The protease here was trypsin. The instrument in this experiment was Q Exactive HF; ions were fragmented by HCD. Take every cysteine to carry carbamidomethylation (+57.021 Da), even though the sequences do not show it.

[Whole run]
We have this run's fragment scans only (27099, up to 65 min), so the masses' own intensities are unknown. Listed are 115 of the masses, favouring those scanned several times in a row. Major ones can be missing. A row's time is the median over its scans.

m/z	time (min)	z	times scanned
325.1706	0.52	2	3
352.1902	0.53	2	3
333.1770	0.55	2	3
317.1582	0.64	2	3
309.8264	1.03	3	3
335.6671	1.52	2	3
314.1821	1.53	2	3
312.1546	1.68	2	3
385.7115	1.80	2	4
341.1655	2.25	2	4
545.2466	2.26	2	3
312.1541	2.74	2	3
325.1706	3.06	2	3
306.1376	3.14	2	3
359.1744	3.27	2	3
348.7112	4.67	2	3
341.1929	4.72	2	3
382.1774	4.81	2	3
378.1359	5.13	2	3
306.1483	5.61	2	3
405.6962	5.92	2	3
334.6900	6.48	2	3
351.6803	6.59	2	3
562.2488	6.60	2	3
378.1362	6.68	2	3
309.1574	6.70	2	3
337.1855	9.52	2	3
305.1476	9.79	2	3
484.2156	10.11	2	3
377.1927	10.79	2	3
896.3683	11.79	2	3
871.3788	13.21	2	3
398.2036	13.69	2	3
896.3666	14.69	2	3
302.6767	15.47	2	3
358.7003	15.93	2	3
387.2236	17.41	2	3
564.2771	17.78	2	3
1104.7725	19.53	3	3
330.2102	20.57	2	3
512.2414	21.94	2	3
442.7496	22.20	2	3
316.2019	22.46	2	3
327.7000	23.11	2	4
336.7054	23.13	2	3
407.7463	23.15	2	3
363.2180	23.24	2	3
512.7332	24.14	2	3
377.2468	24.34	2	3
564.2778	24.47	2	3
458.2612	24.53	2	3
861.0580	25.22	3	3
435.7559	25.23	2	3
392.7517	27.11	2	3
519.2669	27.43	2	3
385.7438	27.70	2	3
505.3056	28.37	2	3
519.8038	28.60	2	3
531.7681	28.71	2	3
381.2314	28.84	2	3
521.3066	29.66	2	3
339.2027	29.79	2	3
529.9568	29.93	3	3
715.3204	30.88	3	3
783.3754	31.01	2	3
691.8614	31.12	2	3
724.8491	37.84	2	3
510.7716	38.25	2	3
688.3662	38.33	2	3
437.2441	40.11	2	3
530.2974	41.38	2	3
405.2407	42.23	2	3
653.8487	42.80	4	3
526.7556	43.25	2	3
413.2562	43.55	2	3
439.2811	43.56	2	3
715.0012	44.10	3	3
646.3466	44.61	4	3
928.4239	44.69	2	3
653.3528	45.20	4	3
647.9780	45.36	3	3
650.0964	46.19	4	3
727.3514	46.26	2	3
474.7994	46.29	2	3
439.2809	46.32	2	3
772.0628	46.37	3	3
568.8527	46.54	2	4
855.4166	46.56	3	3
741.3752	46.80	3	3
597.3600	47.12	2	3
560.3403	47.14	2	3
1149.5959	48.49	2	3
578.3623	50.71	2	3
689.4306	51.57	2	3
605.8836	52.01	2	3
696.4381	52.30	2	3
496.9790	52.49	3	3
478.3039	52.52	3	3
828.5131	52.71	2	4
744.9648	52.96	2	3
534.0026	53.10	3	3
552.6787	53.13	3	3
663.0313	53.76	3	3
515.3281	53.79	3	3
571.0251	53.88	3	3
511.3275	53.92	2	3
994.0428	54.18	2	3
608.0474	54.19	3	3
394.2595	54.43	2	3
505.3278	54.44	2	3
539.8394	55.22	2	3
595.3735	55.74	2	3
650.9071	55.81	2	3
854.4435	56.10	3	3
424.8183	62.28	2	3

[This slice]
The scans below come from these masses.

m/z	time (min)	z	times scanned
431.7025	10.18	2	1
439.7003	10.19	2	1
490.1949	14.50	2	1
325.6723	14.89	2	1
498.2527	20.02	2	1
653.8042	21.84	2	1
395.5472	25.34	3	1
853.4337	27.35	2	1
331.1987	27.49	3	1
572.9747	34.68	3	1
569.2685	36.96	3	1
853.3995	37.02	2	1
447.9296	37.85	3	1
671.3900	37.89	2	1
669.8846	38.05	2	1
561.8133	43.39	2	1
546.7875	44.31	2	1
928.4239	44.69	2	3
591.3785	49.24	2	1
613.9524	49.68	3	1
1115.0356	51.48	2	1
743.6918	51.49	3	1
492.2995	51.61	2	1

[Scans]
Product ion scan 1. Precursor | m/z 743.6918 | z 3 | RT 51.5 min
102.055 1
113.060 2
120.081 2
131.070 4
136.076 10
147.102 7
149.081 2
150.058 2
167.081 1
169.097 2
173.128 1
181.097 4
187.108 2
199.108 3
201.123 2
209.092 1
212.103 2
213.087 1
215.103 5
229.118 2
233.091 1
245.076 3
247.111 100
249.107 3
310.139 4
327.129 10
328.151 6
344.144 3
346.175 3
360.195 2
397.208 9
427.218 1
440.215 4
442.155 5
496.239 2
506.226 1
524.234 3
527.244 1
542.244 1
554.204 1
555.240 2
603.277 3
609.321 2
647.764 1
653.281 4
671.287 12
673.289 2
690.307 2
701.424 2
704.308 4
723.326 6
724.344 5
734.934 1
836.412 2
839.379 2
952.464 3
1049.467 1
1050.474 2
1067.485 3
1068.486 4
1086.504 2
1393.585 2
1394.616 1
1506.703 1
Best hit: VDEPTEPALDPNDLYSIIPM (prob. 0.99)
Interpreted peaks: 102.055 imm E; 136.076 imm Y; 150.058 y1; 169.097 internal PA; 173.128 internal SI-28; 181.097 internal PT-18; 187.108 a2; 199.108 internal PT; 201.123 internal SI; 212.103 internal PN; 213.087 internal DP; 215.103 b2; 229.118 internal LD; 245.076 internal DE; 247.111 y2; 310.139 internal EPT-18; 327.129 internal DPN; 328.151 internal EPT; 344.144 b3; 360.195 y3; 397.208 internal PALD; 440.215 internal LDPN; 442.155 internal DPND; 496.239 internal PTEPA; 506.226 internal NDLY; 524.234 b5-18; 542.244 b5; 603.277 internal PNDLY; 609.321 internal PTEPAL; 653.281 b6-18; 671.287 b6; 690.307 internal PNDLYS; 839.379 b8; 952.464 b9; 1049.467 b10-18; 1050.474 b10-18 isotope; 1067.485 b10; 1506.703 b14

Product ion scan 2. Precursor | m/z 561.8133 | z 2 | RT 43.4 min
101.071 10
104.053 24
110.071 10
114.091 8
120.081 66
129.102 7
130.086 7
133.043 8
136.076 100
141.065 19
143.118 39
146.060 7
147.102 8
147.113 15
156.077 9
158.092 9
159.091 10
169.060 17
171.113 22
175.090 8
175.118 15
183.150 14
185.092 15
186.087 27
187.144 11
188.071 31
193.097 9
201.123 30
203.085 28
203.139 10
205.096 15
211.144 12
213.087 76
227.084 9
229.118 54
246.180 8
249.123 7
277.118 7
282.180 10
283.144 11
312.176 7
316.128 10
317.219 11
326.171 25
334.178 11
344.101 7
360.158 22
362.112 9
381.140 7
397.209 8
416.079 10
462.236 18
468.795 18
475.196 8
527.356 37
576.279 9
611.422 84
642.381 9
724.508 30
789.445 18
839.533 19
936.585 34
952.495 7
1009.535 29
Best hit: IGYFDPIAVK (prob. 0.99)
Interpreted peaks: 120.081 imm F; 129.102 y1-18; 130.086 y1-17; 136.076 imm Y; 143.118 a2; 147.113 y1; 171.113 b2; 246.180 y2; 282.180 internal PIA; 317.219 y3; 326.171 internal DPI; 334.178 b3; 360.158 internal FDP; 397.209 internal DPIA; 527.356 y5; 642.381 y6; 789.445 y7; 1009.535 y9

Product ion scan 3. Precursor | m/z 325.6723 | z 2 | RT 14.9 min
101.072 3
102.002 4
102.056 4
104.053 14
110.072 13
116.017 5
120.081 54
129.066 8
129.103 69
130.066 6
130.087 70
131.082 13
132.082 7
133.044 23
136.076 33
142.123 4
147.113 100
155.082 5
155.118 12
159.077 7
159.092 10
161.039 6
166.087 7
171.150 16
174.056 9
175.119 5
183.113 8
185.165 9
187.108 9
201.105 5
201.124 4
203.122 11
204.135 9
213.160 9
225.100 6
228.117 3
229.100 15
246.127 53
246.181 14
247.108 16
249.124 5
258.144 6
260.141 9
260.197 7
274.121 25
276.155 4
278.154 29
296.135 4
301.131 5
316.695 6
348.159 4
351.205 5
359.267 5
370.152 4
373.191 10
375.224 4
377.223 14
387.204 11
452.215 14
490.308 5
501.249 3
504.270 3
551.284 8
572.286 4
Best hit: unassigned

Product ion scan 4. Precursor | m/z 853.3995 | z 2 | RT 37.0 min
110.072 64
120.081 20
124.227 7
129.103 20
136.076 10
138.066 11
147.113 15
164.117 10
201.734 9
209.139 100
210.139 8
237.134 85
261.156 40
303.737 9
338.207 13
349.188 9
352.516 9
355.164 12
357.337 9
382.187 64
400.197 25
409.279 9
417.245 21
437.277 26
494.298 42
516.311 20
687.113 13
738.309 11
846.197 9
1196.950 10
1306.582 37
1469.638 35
Best hit: HVYPQETLMEEAMK (prob. 0.90)
Interpreted peaks: 110.072 imm H; 129.103 y1-18; 136.076 imm Y; 147.113 y1; 209.139 a2; 237.134 b2; 349.188 y3; 382.187 b3-18; 400.197 b3; 738.309 y6; 1306.582 y11; 1469.638 y12

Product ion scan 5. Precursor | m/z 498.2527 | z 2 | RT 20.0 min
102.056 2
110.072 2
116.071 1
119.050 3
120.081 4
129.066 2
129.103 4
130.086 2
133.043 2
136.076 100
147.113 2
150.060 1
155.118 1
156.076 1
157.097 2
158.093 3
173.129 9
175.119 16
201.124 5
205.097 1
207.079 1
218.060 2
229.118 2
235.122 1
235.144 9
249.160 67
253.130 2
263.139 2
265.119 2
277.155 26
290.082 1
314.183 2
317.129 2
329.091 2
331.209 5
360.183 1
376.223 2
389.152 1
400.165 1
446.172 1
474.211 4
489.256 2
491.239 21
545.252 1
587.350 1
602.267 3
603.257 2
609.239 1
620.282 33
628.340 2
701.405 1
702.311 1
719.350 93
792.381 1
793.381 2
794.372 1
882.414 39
Best hit: IYVECGVR (prob. 0.99)
Interpreted peaks: 102.056 imm E; 129.103 internal GV-28; 133.043 imm C(cam); 136.076 imm Y; 157.097 internal GV; 158.093 y1-17; 175.119 y1; 201.124 internal VE-28; 218.060 internal CG; 229.118 internal VE; 235.144 internal YV-28; 249.160 a2; 263.139 internal YV; 277.155 b2; 290.082 internal EC; 314.183 y3-17; 317.129 internal CGV; 331.209 y3; 360.183 y6^2+; 376.223 b3; 389.152 internal VEC; 446.172 internal VECG; 474.211 y4-17; 491.239 y4; 602.267 y5-18; 603.257 y5-17; 620.282 y5; 719.350 y6; 882.414 y7

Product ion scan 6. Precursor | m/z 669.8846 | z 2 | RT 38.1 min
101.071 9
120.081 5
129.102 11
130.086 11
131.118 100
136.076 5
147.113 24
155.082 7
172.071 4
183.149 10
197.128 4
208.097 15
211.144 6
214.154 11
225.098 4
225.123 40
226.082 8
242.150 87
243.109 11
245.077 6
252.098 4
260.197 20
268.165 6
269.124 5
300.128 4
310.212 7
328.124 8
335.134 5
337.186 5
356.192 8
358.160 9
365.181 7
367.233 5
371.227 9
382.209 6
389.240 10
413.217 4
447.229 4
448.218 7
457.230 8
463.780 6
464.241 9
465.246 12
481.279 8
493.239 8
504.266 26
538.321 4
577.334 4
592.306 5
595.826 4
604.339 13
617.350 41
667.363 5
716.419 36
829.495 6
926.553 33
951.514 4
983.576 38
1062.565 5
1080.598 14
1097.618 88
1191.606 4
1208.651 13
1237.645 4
Best hit: LQNGPIVIDEIK (prob. 0.99)
Interpreted peaks: 101.071 imm Q; 129.102 y1-18; 130.086 y1-17; 147.113 y1; 155.082 internal GP; 172.071 internal NG; 183.149 internal PI-28; 211.144 internal PI; 214.154 a2; 225.123 b2-17; 242.150 b2; 243.109 internal QN; 245.077 internal DE; 260.197 y2; 268.165 internal GPI; 269.124 internal NGP; 300.128 internal QNG; 310.212 internal PIV; 356.192 b3; 358.160 internal IDE; 367.233 internal GPIV; 371.227 y3-18; 382.209 internal NGPI; 389.240 y3; 413.217 b4; 457.230 internal VIDE; 463.780 y8^2+; 493.239 b5-17; 504.266 y4; 538.321 internal PIVID; 604.339 y11-18^2+; 617.350 y5; 667.363 internal PIVIDE; 716.419 y6; 829.495 y7; 926.553 y8; 983.576 y9; 1080.598 y10-17; 1097.618 y10; 1208.651 y11-17

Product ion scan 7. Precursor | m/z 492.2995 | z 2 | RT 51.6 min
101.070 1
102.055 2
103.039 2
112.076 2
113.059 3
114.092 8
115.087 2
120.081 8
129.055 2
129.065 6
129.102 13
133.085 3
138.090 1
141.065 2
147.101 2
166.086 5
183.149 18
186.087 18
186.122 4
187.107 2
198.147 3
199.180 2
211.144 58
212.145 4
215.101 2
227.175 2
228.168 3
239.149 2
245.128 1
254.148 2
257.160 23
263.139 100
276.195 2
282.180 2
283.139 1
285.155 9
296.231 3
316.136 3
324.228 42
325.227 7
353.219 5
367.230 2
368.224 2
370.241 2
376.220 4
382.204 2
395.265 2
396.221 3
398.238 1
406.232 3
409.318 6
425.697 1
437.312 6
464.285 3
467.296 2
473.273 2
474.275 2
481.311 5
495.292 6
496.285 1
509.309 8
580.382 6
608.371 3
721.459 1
Best hit: AGGVPLIIPF (prob. 0.99)
Interpreted peaks: 101.070 a2; 120.081 imm F; 129.065 b2; 166.086 y1; 186.087 b3; 245.128 y2-18; 254.148 internal GVP; 257.160 a4; 263.139 y2; 285.155 b4; 324.228 internal PLI; 367.230 internal GVPL; 376.220 y3; 382.204 b5; 437.312 internal PLII; 467.296 a6; 495.292 b6; 580.382 a7; 608.371 b7; 721.459 b8

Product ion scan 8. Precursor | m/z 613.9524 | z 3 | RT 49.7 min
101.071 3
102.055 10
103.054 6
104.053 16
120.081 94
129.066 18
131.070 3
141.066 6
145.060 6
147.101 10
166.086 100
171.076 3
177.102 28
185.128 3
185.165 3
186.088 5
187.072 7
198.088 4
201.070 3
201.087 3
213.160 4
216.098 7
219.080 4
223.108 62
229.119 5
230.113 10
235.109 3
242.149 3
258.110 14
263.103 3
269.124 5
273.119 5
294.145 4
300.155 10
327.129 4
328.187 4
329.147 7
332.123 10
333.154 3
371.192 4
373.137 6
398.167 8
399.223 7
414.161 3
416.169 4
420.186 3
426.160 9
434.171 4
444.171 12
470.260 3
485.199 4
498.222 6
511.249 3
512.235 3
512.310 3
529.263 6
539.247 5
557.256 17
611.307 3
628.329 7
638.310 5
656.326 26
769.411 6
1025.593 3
Best hit: AGEADLVIAGGTESMSGAGF (prob. 0.99)
Interpreted peaks: 101.071 a2; 102.055 imm E; 104.053 imm M; 120.081 imm F; 129.066 b2; 145.060 internal SG; 166.086 y1; 185.128 internal IA; 185.165 internal LV-28; 186.088 internal AGG; 187.072 internal GE; 198.088 internal GGT-18; 201.070 internal SM-18; 201.087 internal EA; 213.160 internal LV; 216.098 internal GGT; 219.080 internal SM; 223.108 y2; 229.119 internal DL; 230.113 a3; 242.149 internal IAG; 258.110 b3; 273.119 internal SGAG; 294.145 y3; 300.155 internal ADL; 328.187 internal DLV; 329.147 b4; 333.154 y4-18; 373.137 internal GEAD; 399.223 internal ADLV; 420.186 y5-18; 426.160 b5-18; 444.171 b5; 529.263 a6; 539.247 b6-18; 557.256 b6; 628.329 a7; 638.310 b7-18; 656.326 b7; 769.411 b8

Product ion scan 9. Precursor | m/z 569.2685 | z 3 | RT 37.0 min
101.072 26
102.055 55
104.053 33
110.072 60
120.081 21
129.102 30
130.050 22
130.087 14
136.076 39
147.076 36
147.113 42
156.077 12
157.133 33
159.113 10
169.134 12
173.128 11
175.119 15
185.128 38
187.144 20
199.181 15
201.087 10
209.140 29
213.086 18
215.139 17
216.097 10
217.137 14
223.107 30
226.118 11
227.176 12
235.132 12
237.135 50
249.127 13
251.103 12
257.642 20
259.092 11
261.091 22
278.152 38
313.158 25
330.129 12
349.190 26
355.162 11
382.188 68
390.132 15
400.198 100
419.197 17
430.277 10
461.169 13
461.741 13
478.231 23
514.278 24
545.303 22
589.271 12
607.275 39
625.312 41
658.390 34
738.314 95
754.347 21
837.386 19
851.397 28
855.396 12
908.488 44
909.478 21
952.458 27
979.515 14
Same neutral mass as scan 4, at another charge and at about the same time. Recurring here: that scan's b2, b3, y1, y3 and y6.
Best hit: HVYPQETLMEEAMK (prob. 0.99)
Interpreted peaks: 101.072 imm Q; 102.055 imm E; 104.053 imm M; 110.072 imm H; 129.102 y1-18; 130.087 y1-17; 136.076 imm Y; 147.113 y1; 187.144 internal TL-28; 201.087 internal EA; 209.140 a2; 215.139 internal TL; 226.118 internal PQ; 237.135 b2; 249.127 b4^2+; 259.092 internal EE; 261.091 internal ME; 278.152 y2; 313.158 b5^2+; 330.129 internal EEA; 349.190 y3; 355.162 internal PQE; 382.188 b3-18; 390.132 internal MEE; 400.198 b3; 419.197 b7-18^2+; 461.169 internal MEEA; 478.231 y4; 589.271 y5-18; 607.275 y5; 625.312 b5; 738.314 y6; 754.347 b6; 837.386 b7-18; 851.397 y7; 855.396 b7; 952.458 y8

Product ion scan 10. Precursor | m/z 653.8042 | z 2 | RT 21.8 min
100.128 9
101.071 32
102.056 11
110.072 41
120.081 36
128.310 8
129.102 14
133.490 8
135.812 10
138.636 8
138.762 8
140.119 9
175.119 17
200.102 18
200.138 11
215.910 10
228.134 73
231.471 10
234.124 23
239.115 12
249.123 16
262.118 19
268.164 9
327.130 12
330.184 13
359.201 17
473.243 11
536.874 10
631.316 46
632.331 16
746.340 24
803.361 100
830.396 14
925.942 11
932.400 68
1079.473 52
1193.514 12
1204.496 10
Best hit: INFEGDGTNPSR (prob. 0.99)
Interpreted peaks: 102.056 imm E; 120.081 imm F; 175.119 y1; 200.138 a2; 228.134 b2; 234.124 internal NF-28; 262.118 internal NF; 359.201 y3; 473.243 y4; 631.316 y6; 746.340 y7; 803.361 y8; 932.400 y9; 1079.473 y10; 1193.514 y11

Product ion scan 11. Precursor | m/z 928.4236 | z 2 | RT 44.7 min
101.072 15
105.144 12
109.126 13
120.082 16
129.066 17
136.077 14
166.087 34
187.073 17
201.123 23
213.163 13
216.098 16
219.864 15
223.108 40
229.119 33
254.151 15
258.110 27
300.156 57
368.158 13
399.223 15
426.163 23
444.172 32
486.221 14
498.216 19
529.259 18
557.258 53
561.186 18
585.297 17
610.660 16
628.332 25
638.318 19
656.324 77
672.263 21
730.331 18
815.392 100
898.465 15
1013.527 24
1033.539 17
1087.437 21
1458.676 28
Against scan 8, the neutral mass is about 16.00 Da heavier. The peaks in common include that scan's b2, b3, b5, b6, b7, y1 and y2.
Best hit: AGEADLVIAGGTESM(ox)SGAGF (prob. 0.90)
Interpreted peaks: 101.072 a2; 120.082 imm F; 129.066 b2; 166.087 y1; 187.073 internal GE; 201.123 internal DL-28; 216.098 internal GGT; 223.108 y2; 229.119 internal DL; 258.110 b3; 300.156 internal ADL; 399.223 internal ADLV; 426.163 b5-18; 444.172 b5; 529.259 a6; 557.258 b6; 628.332 a7; 638.318 b7-18; 656.324 b7; 672.263 y7; 1087.437 y12

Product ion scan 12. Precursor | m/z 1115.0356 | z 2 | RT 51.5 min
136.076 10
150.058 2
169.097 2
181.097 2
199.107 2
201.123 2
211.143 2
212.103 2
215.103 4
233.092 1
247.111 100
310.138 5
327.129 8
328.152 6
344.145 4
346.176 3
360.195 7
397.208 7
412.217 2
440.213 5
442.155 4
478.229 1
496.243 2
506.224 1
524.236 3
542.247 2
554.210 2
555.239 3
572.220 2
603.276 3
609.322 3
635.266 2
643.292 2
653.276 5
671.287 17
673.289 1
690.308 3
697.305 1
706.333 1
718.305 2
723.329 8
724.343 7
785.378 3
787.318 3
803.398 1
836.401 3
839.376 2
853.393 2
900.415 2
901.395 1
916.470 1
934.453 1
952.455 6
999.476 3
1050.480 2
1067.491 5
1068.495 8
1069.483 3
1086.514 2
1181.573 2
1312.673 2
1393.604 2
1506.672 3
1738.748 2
Same neutral mass as scan 1, at another charge and at about the same time. The peaks in common include scan 1's b5, b6, b8, b9, b10, y1, y2 and y3.
Best hit: VDEPTEPALDPNDLYSIIPM (prob. 0.99)
Interpreted peaks: 136.076 imm Y; 150.058 y1; 169.097 internal PA; 181.097 internal PT-18; 199.107 internal PT; 201.123 internal SI; 211.143 internal IP; 212.103 internal PN; 215.103 b2; 247.111 y2; 310.138 internal EPT-18; 327.129 internal DPN; 328.152 internal EPT; 344.145 b3; 360.195 y3; 397.208 internal PALD; 440.213 internal LDPN; 442.155 internal DPND; 496.243 internal PTEPA; 506.224 internal NDLY; 524.236 b5-18; 542.247 b5; 603.276 internal PNDLY; 609.322 internal PTEPAL; 643.292 a6; 653.276 b6-18; 671.287 b6; 690.308 internal PNDLYS; 839.376 b8; 934.453 b9-18; 952.455 b9; 1067.491 b10; 1393.604 b13

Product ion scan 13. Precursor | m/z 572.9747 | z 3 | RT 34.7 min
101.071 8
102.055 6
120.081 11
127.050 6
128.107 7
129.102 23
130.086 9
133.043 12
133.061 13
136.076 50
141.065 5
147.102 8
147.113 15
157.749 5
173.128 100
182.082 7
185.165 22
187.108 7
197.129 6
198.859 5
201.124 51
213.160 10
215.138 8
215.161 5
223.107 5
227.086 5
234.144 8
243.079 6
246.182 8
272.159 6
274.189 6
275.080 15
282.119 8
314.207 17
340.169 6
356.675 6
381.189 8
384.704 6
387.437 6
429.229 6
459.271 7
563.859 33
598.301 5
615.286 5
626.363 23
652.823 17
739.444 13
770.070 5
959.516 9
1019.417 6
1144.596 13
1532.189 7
Best hit: SILVCGGAGYIGSHVVK (prob. 0.99)
Interpreted peaks: 129.102 y1-18; 130.086 y1-17; 133.043 imm C(cam); 136.076 imm Y; 147.113 y1; 173.128 y3^2+; 185.165 internal LV-28; 201.124 b2; 213.160 internal LV; 246.182 y2; 275.080 internal CGG; 282.119 internal GSH; 314.207 b3; 381.189 internal GSHV; 626.363 y6; 652.823 y13^2+; 739.444 y7; 1144.596 y12

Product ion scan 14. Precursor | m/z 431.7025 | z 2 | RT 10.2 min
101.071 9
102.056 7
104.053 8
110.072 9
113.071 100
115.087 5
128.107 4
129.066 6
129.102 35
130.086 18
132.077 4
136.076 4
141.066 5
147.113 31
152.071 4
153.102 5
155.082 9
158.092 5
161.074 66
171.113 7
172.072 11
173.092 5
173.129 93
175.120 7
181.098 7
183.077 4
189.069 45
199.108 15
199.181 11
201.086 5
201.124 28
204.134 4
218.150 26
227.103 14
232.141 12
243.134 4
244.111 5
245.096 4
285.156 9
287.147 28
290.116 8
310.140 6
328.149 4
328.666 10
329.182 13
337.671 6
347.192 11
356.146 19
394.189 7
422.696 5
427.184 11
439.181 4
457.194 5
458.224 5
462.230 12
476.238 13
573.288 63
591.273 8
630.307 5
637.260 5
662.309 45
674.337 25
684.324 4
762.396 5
Best hit: GMTPEEAK (prob. 0.99)
Interpreted peaks: 102.056 imm E; 104.053 imm M; 129.102 y1-18; 130.086 y1-17; 147.113 y1; 161.074 a2; 171.113 internal TP-28; 173.092 internal EA-28; 181.098 internal TP-18; 183.077 internal EA-18; 189.069 b2; 199.108 internal TP; 201.086 internal EA; 201.124 y2-17; 218.150 y2; 227.103 internal PE; 287.147 y5^2+; 290.116 b3; 310.140 internal TPE-18; 328.149 internal TPE; 328.666 y6-18^2+; 329.182 y3-18; 337.671 y6^2+; 347.192 y3; 356.146 internal PEE; 394.189 y7-18^2+; 422.696 precursor-18^2+; 427.184 internal PEEA; 457.194 internal TPEE; 458.224 y4-18; 476.238 y4; 573.288 y5; 674.337 y6

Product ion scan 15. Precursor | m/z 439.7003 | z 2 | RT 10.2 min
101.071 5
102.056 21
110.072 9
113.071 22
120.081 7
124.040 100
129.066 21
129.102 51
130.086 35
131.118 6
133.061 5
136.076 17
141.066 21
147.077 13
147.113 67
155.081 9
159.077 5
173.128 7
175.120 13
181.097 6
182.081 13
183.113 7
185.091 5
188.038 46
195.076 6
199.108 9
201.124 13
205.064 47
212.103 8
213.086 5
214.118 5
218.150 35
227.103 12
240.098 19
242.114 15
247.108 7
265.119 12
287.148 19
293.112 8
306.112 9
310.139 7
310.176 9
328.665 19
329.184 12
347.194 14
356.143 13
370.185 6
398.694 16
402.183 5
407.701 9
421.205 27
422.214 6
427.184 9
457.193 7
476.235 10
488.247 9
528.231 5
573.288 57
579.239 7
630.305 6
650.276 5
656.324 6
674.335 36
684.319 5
Compared with scan 14, the neutral mass is about 16.00 Da heavier. Recurring here: that scan's y1, y2, y3, y4, y5, y5^2+ and y6. Shifted by that mass: that scan's b2 to 205.064, b3 to 306.112.
Best hit: GM(ox)TPEEAK (prob. 0.99)
Interpreted peaks: 102.056 imm E; 129.102 y1-18; 130.086 y1-17; 141.066 b2-64; 147.113 y1; 201.124 y2-17; 205.064 b2; 218.150 y2; 242.114 b3-64; 287.148 y5^2+; 306.112 b3; 328.665 y6-18^2+; 329.184 y3-18; 347.194 y3; 356.143 internal PEE; 402.183 y7-18^2+; 407.701 precursor-64^2+; 427.184 internal PEEA; 457.193 internal TPEE; 476.235 y4; 573.288 y5; 656.324 y6-18; 674.335 y6

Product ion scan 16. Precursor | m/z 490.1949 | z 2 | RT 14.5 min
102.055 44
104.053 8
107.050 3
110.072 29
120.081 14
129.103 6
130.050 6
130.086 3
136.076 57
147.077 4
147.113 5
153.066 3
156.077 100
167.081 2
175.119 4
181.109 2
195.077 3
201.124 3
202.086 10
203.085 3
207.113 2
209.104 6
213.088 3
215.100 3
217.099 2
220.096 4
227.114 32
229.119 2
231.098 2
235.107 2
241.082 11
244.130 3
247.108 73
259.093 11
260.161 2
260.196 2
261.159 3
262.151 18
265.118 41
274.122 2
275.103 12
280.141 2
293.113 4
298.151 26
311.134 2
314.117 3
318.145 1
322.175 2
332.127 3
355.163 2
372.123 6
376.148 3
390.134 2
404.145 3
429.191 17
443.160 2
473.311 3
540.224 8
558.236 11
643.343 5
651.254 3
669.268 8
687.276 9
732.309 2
Best hit: EYEEMAAH (prob. 0.99)
Interpreted peaks: 102.055 a1; 104.053 imm M; 110.072 imm H; 136.076 imm Y; 156.077 y1; 203.085 internal MA; 209.104 y2-18; 215.100 y4^2+; 227.114 y2; 231.098 internal EE-28; 241.082 internal EE-18; 259.093 internal EE; 265.118 a2; 274.122 internal MAA; 275.103 b2-18; 280.141 y3-18; 293.113 b2; 298.151 y3; 314.117 internal EMA-18; 332.127 internal EMA; 372.123 internal EEM-18; 390.134 internal EEM; 404.145 b3-18; 429.191 y4; 540.224 y5-18; 558.236 y5; 669.268 y6-18; 687.276 y6

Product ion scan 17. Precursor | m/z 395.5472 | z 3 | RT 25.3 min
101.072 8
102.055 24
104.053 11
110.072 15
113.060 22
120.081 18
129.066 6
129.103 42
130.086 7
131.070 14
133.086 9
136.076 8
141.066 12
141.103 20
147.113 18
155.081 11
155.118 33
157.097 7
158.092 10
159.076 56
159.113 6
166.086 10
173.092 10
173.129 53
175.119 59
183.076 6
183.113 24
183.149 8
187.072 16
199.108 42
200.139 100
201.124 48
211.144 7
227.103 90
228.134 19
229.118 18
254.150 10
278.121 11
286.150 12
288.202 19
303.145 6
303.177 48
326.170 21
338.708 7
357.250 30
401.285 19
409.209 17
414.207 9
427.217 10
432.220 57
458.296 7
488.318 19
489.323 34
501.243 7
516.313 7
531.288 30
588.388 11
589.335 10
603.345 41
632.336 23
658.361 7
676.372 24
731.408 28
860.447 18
Best hit: NIPEVTVEQR (prob. 0.99)
Interpreted peaks: 101.072 imm Q; 102.055 imm E; 158.092 y1-17; 175.119 y1; 200.139 a2; 228.134 b2; 286.150 y2-17; 303.177 y2; 326.170 internal PEV; 414.207 y3-18; 427.217 internal PEVT; 432.220 y3; 531.288 y4; 632.336 y5; 731.408 y6; 860.447 y7

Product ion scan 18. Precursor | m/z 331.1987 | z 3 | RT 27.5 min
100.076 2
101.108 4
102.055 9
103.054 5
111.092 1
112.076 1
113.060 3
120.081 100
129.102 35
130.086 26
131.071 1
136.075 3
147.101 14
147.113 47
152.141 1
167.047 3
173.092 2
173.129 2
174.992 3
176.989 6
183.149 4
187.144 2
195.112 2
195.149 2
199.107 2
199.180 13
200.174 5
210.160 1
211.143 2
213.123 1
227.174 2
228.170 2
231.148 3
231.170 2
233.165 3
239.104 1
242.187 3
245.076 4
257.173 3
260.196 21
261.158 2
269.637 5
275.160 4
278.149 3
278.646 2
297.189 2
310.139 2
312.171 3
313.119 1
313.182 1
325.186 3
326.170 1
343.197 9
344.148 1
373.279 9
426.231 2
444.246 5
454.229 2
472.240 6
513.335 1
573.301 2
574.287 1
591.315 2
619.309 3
Best hit: KVDEFLIK (prob. 0.99)
Interpreted peaks: 101.108 a1; 102.055 imm E; 120.081 imm F; 129.102 y1-18; 130.086 y1-17; 147.113 y1; 187.144 y3^2+; 199.180 internal LI-28; 200.174 a2; 210.160 b2-18; 211.143 b2-17; 227.174 internal LI; 228.170 b2; 233.165 internal FL-28; 242.187 y2-18; 245.076 internal DE; 260.196 y2; 261.158 internal FL; 325.186 b3-18; 326.170 b3-17; 343.197 b3; 344.148 internal VDE; 373.279 y3; 444.246 a4; 454.229 b4-18; 472.240 b4; 591.315 a5; 619.309 b5

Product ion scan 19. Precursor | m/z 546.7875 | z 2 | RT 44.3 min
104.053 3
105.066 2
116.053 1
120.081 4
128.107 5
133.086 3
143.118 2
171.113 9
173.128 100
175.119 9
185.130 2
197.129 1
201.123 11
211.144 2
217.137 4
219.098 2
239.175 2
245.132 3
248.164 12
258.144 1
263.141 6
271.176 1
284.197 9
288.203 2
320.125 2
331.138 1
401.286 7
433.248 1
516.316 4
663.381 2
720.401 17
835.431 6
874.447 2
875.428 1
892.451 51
Best hit: SIGDGFDLIR (prob. 0.99)
Interpreted peaks: 120.081 imm F; 143.118 internal IG-28; 171.113 internal IG; 173.128 a2; 175.119 y1; 201.123 b2; 258.144 b3; 271.176 y2-17; 288.203 y2; 320.125 internal DGF; 401.286 y3; 516.316 y4; 663.381 y5; 720.401 y6; 835.431 y7; 874.447 y8-18; 875.428 y8-17; 892.451 y8

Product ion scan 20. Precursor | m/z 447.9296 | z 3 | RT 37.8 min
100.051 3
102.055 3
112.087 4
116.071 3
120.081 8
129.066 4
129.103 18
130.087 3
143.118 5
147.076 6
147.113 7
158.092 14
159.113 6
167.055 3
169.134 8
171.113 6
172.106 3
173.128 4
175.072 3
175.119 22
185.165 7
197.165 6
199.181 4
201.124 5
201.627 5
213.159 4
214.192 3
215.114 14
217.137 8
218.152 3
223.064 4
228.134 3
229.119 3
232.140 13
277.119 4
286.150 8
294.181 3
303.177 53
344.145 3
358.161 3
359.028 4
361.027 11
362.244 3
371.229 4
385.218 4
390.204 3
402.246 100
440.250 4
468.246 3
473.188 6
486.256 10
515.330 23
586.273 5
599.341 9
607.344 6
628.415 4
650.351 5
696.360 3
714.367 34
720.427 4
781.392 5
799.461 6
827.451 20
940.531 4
Best hit: KIEDIDLIVAGR (prob. 0.99)
Interpreted peaks: 102.055 imm E; 112.087 imm R-17; 129.066 internal AG; 143.118 internal VA-28; 158.092 y1-17; 171.113 internal VA; 175.119 y1; 185.165 internal IV-28; 201.124 internal DI-28; 201.627 y4^2+; 213.159 internal IV; 214.192 a2; 215.114 y2-17; 228.134 internal VAG; 229.119 internal DI; 232.140 y2; 286.150 y3-17; 303.177 y3; 344.145 internal DID; 358.161 internal IED; 371.229 b3; 385.218 y4-17; 402.246 y4; 468.246 b4-18; 473.188 internal EDID; 486.256 b4; 515.330 y5; 599.341 b5; 607.344 y11^2+; 628.415 y6; 696.360 b6-18; 714.367 b6; 799.461 a7; 827.451 b7; 940.531 b8

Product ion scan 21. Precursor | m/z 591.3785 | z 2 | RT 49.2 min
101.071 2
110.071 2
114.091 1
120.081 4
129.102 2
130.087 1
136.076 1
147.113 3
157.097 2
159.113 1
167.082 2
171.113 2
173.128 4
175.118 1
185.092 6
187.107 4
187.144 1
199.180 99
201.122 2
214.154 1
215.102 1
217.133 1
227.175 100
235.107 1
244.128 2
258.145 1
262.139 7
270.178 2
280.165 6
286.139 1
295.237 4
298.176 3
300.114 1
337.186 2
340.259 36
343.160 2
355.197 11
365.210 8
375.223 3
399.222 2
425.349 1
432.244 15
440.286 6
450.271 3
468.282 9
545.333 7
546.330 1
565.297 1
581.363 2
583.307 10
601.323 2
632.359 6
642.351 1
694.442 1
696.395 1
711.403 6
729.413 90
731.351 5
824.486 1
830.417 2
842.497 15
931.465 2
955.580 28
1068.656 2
Best hit: IILIPSIGIDK (prob. 0.99)
Interpreted peaks: 129.102 y1-18; 130.087 y1-17; 147.113 y1; 157.097 internal PS-28; 167.082 internal PS-18; 171.113 internal IG; 173.128 internal SI-28; 185.092 internal PS; 199.180 a2; 201.122 internal SI; 227.175 b2; 244.128 y2-18; 258.145 internal SIG; 262.139 y2; 280.165 internal IPS-18; 286.139 internal GID; 298.176 internal IPS; 340.259 b3; 355.197 internal PSIG; 365.210 y7^2+; 375.223 y3; 399.222 internal IGID; 432.244 y4; 468.282 internal PSIGI; 545.333 y5; 583.307 internal PSIGID; 632.359 y6; 711.403 y7-18; 729.413 y7; 824.486 y8-18; 842.497 y8; 955.580 y9; 1068.656 y10

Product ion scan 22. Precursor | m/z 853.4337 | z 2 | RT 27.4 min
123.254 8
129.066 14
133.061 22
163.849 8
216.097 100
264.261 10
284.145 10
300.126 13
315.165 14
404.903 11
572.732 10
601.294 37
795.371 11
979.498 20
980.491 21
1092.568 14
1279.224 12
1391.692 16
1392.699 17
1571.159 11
Best hit: TNVNGGAIALGHPVGASGN (prob. 0.90)
Interpreted peaks: 129.066 internal GA; 133.061 y1; 216.097 b2; 315.165 b3; 601.294 y7; 795.371 y9; 979.498 y11; 1092.568 y12; 1391.692 y16; 1392.699 y16 isotope

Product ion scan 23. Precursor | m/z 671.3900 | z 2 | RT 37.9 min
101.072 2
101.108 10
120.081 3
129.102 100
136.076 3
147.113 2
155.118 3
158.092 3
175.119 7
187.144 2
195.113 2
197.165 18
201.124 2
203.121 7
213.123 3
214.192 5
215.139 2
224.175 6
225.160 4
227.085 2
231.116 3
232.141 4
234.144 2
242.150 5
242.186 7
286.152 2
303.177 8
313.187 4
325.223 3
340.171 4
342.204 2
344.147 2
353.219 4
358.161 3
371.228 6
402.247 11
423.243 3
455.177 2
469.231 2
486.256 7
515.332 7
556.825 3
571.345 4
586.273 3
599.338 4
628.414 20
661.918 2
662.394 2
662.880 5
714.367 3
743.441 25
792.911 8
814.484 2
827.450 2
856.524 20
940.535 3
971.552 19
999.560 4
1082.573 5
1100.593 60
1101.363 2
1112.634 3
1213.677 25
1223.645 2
The same neutral mass as scan 20, at another charge and at about the same time. The peaks in common include scan 20's b7, b8, y1, y2, y3, y4, y5 and y6.
Best hit: KIEDIDLIVAGR (prob. 0.99)
Interpreted peaks: 101.108 a1; 158.092 y1-17; 175.119 y1; 214.192 a2; 224.175 b2-18; 225.160 b2-17; 232.141 y2; 242.186 b2; 286.152 y3-17; 303.177 y3; 342.204 internal IDL; 344.147 internal DID; 353.219 b3-18; 358.161 internal IED; 371.228 b3; 402.247 y4; 469.231 b4-17; 486.256 b4; 515.332 y5; 571.345 a5; 599.338 b5; 628.414 y6; 662.880 precursor-17^2+; 714.367 b6; 743.441 y7; 827.450 b7; 856.524 y8; 940.535 b8; 971.552 y9; 1100.593 y10; 1213.677 y11

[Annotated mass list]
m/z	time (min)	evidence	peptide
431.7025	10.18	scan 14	GMTPEEAK
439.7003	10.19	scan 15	GM(ox)TPEEAK
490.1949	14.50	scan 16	EYEEMAAH
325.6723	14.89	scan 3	unknown
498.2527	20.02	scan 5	IYVECGVR
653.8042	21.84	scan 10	INFEGDGTNPSR
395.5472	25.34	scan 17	NIPEVTVEQR
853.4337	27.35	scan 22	TNVNGGAIALGHPVGASGN
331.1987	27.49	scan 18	KVDEFLIK
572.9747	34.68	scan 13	SILVCGGAGYIGSHVVK
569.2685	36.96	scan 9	HVYPQETLMEEAMK
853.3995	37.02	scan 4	HVYPQETLMEEAMK
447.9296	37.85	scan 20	KIEDIDLIVAGR
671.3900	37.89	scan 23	KIEDIDLIVAGR
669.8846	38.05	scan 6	LQNGPIVIDEIK
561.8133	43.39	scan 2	IGYFDPIAVK
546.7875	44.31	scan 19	SIGDGFDLIR
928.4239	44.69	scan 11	AGEADLVIAGGTESM(ox)SGAGF
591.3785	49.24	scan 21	IILIPSIGIDK
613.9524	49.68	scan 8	AGEADLVIAGGTESMSGAGF
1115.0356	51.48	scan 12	VDEPTEPALDPNDLYSIIPM
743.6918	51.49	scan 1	VDEPTEPALDPNDLYSIIPM
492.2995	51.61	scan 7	AGGVPLIIPF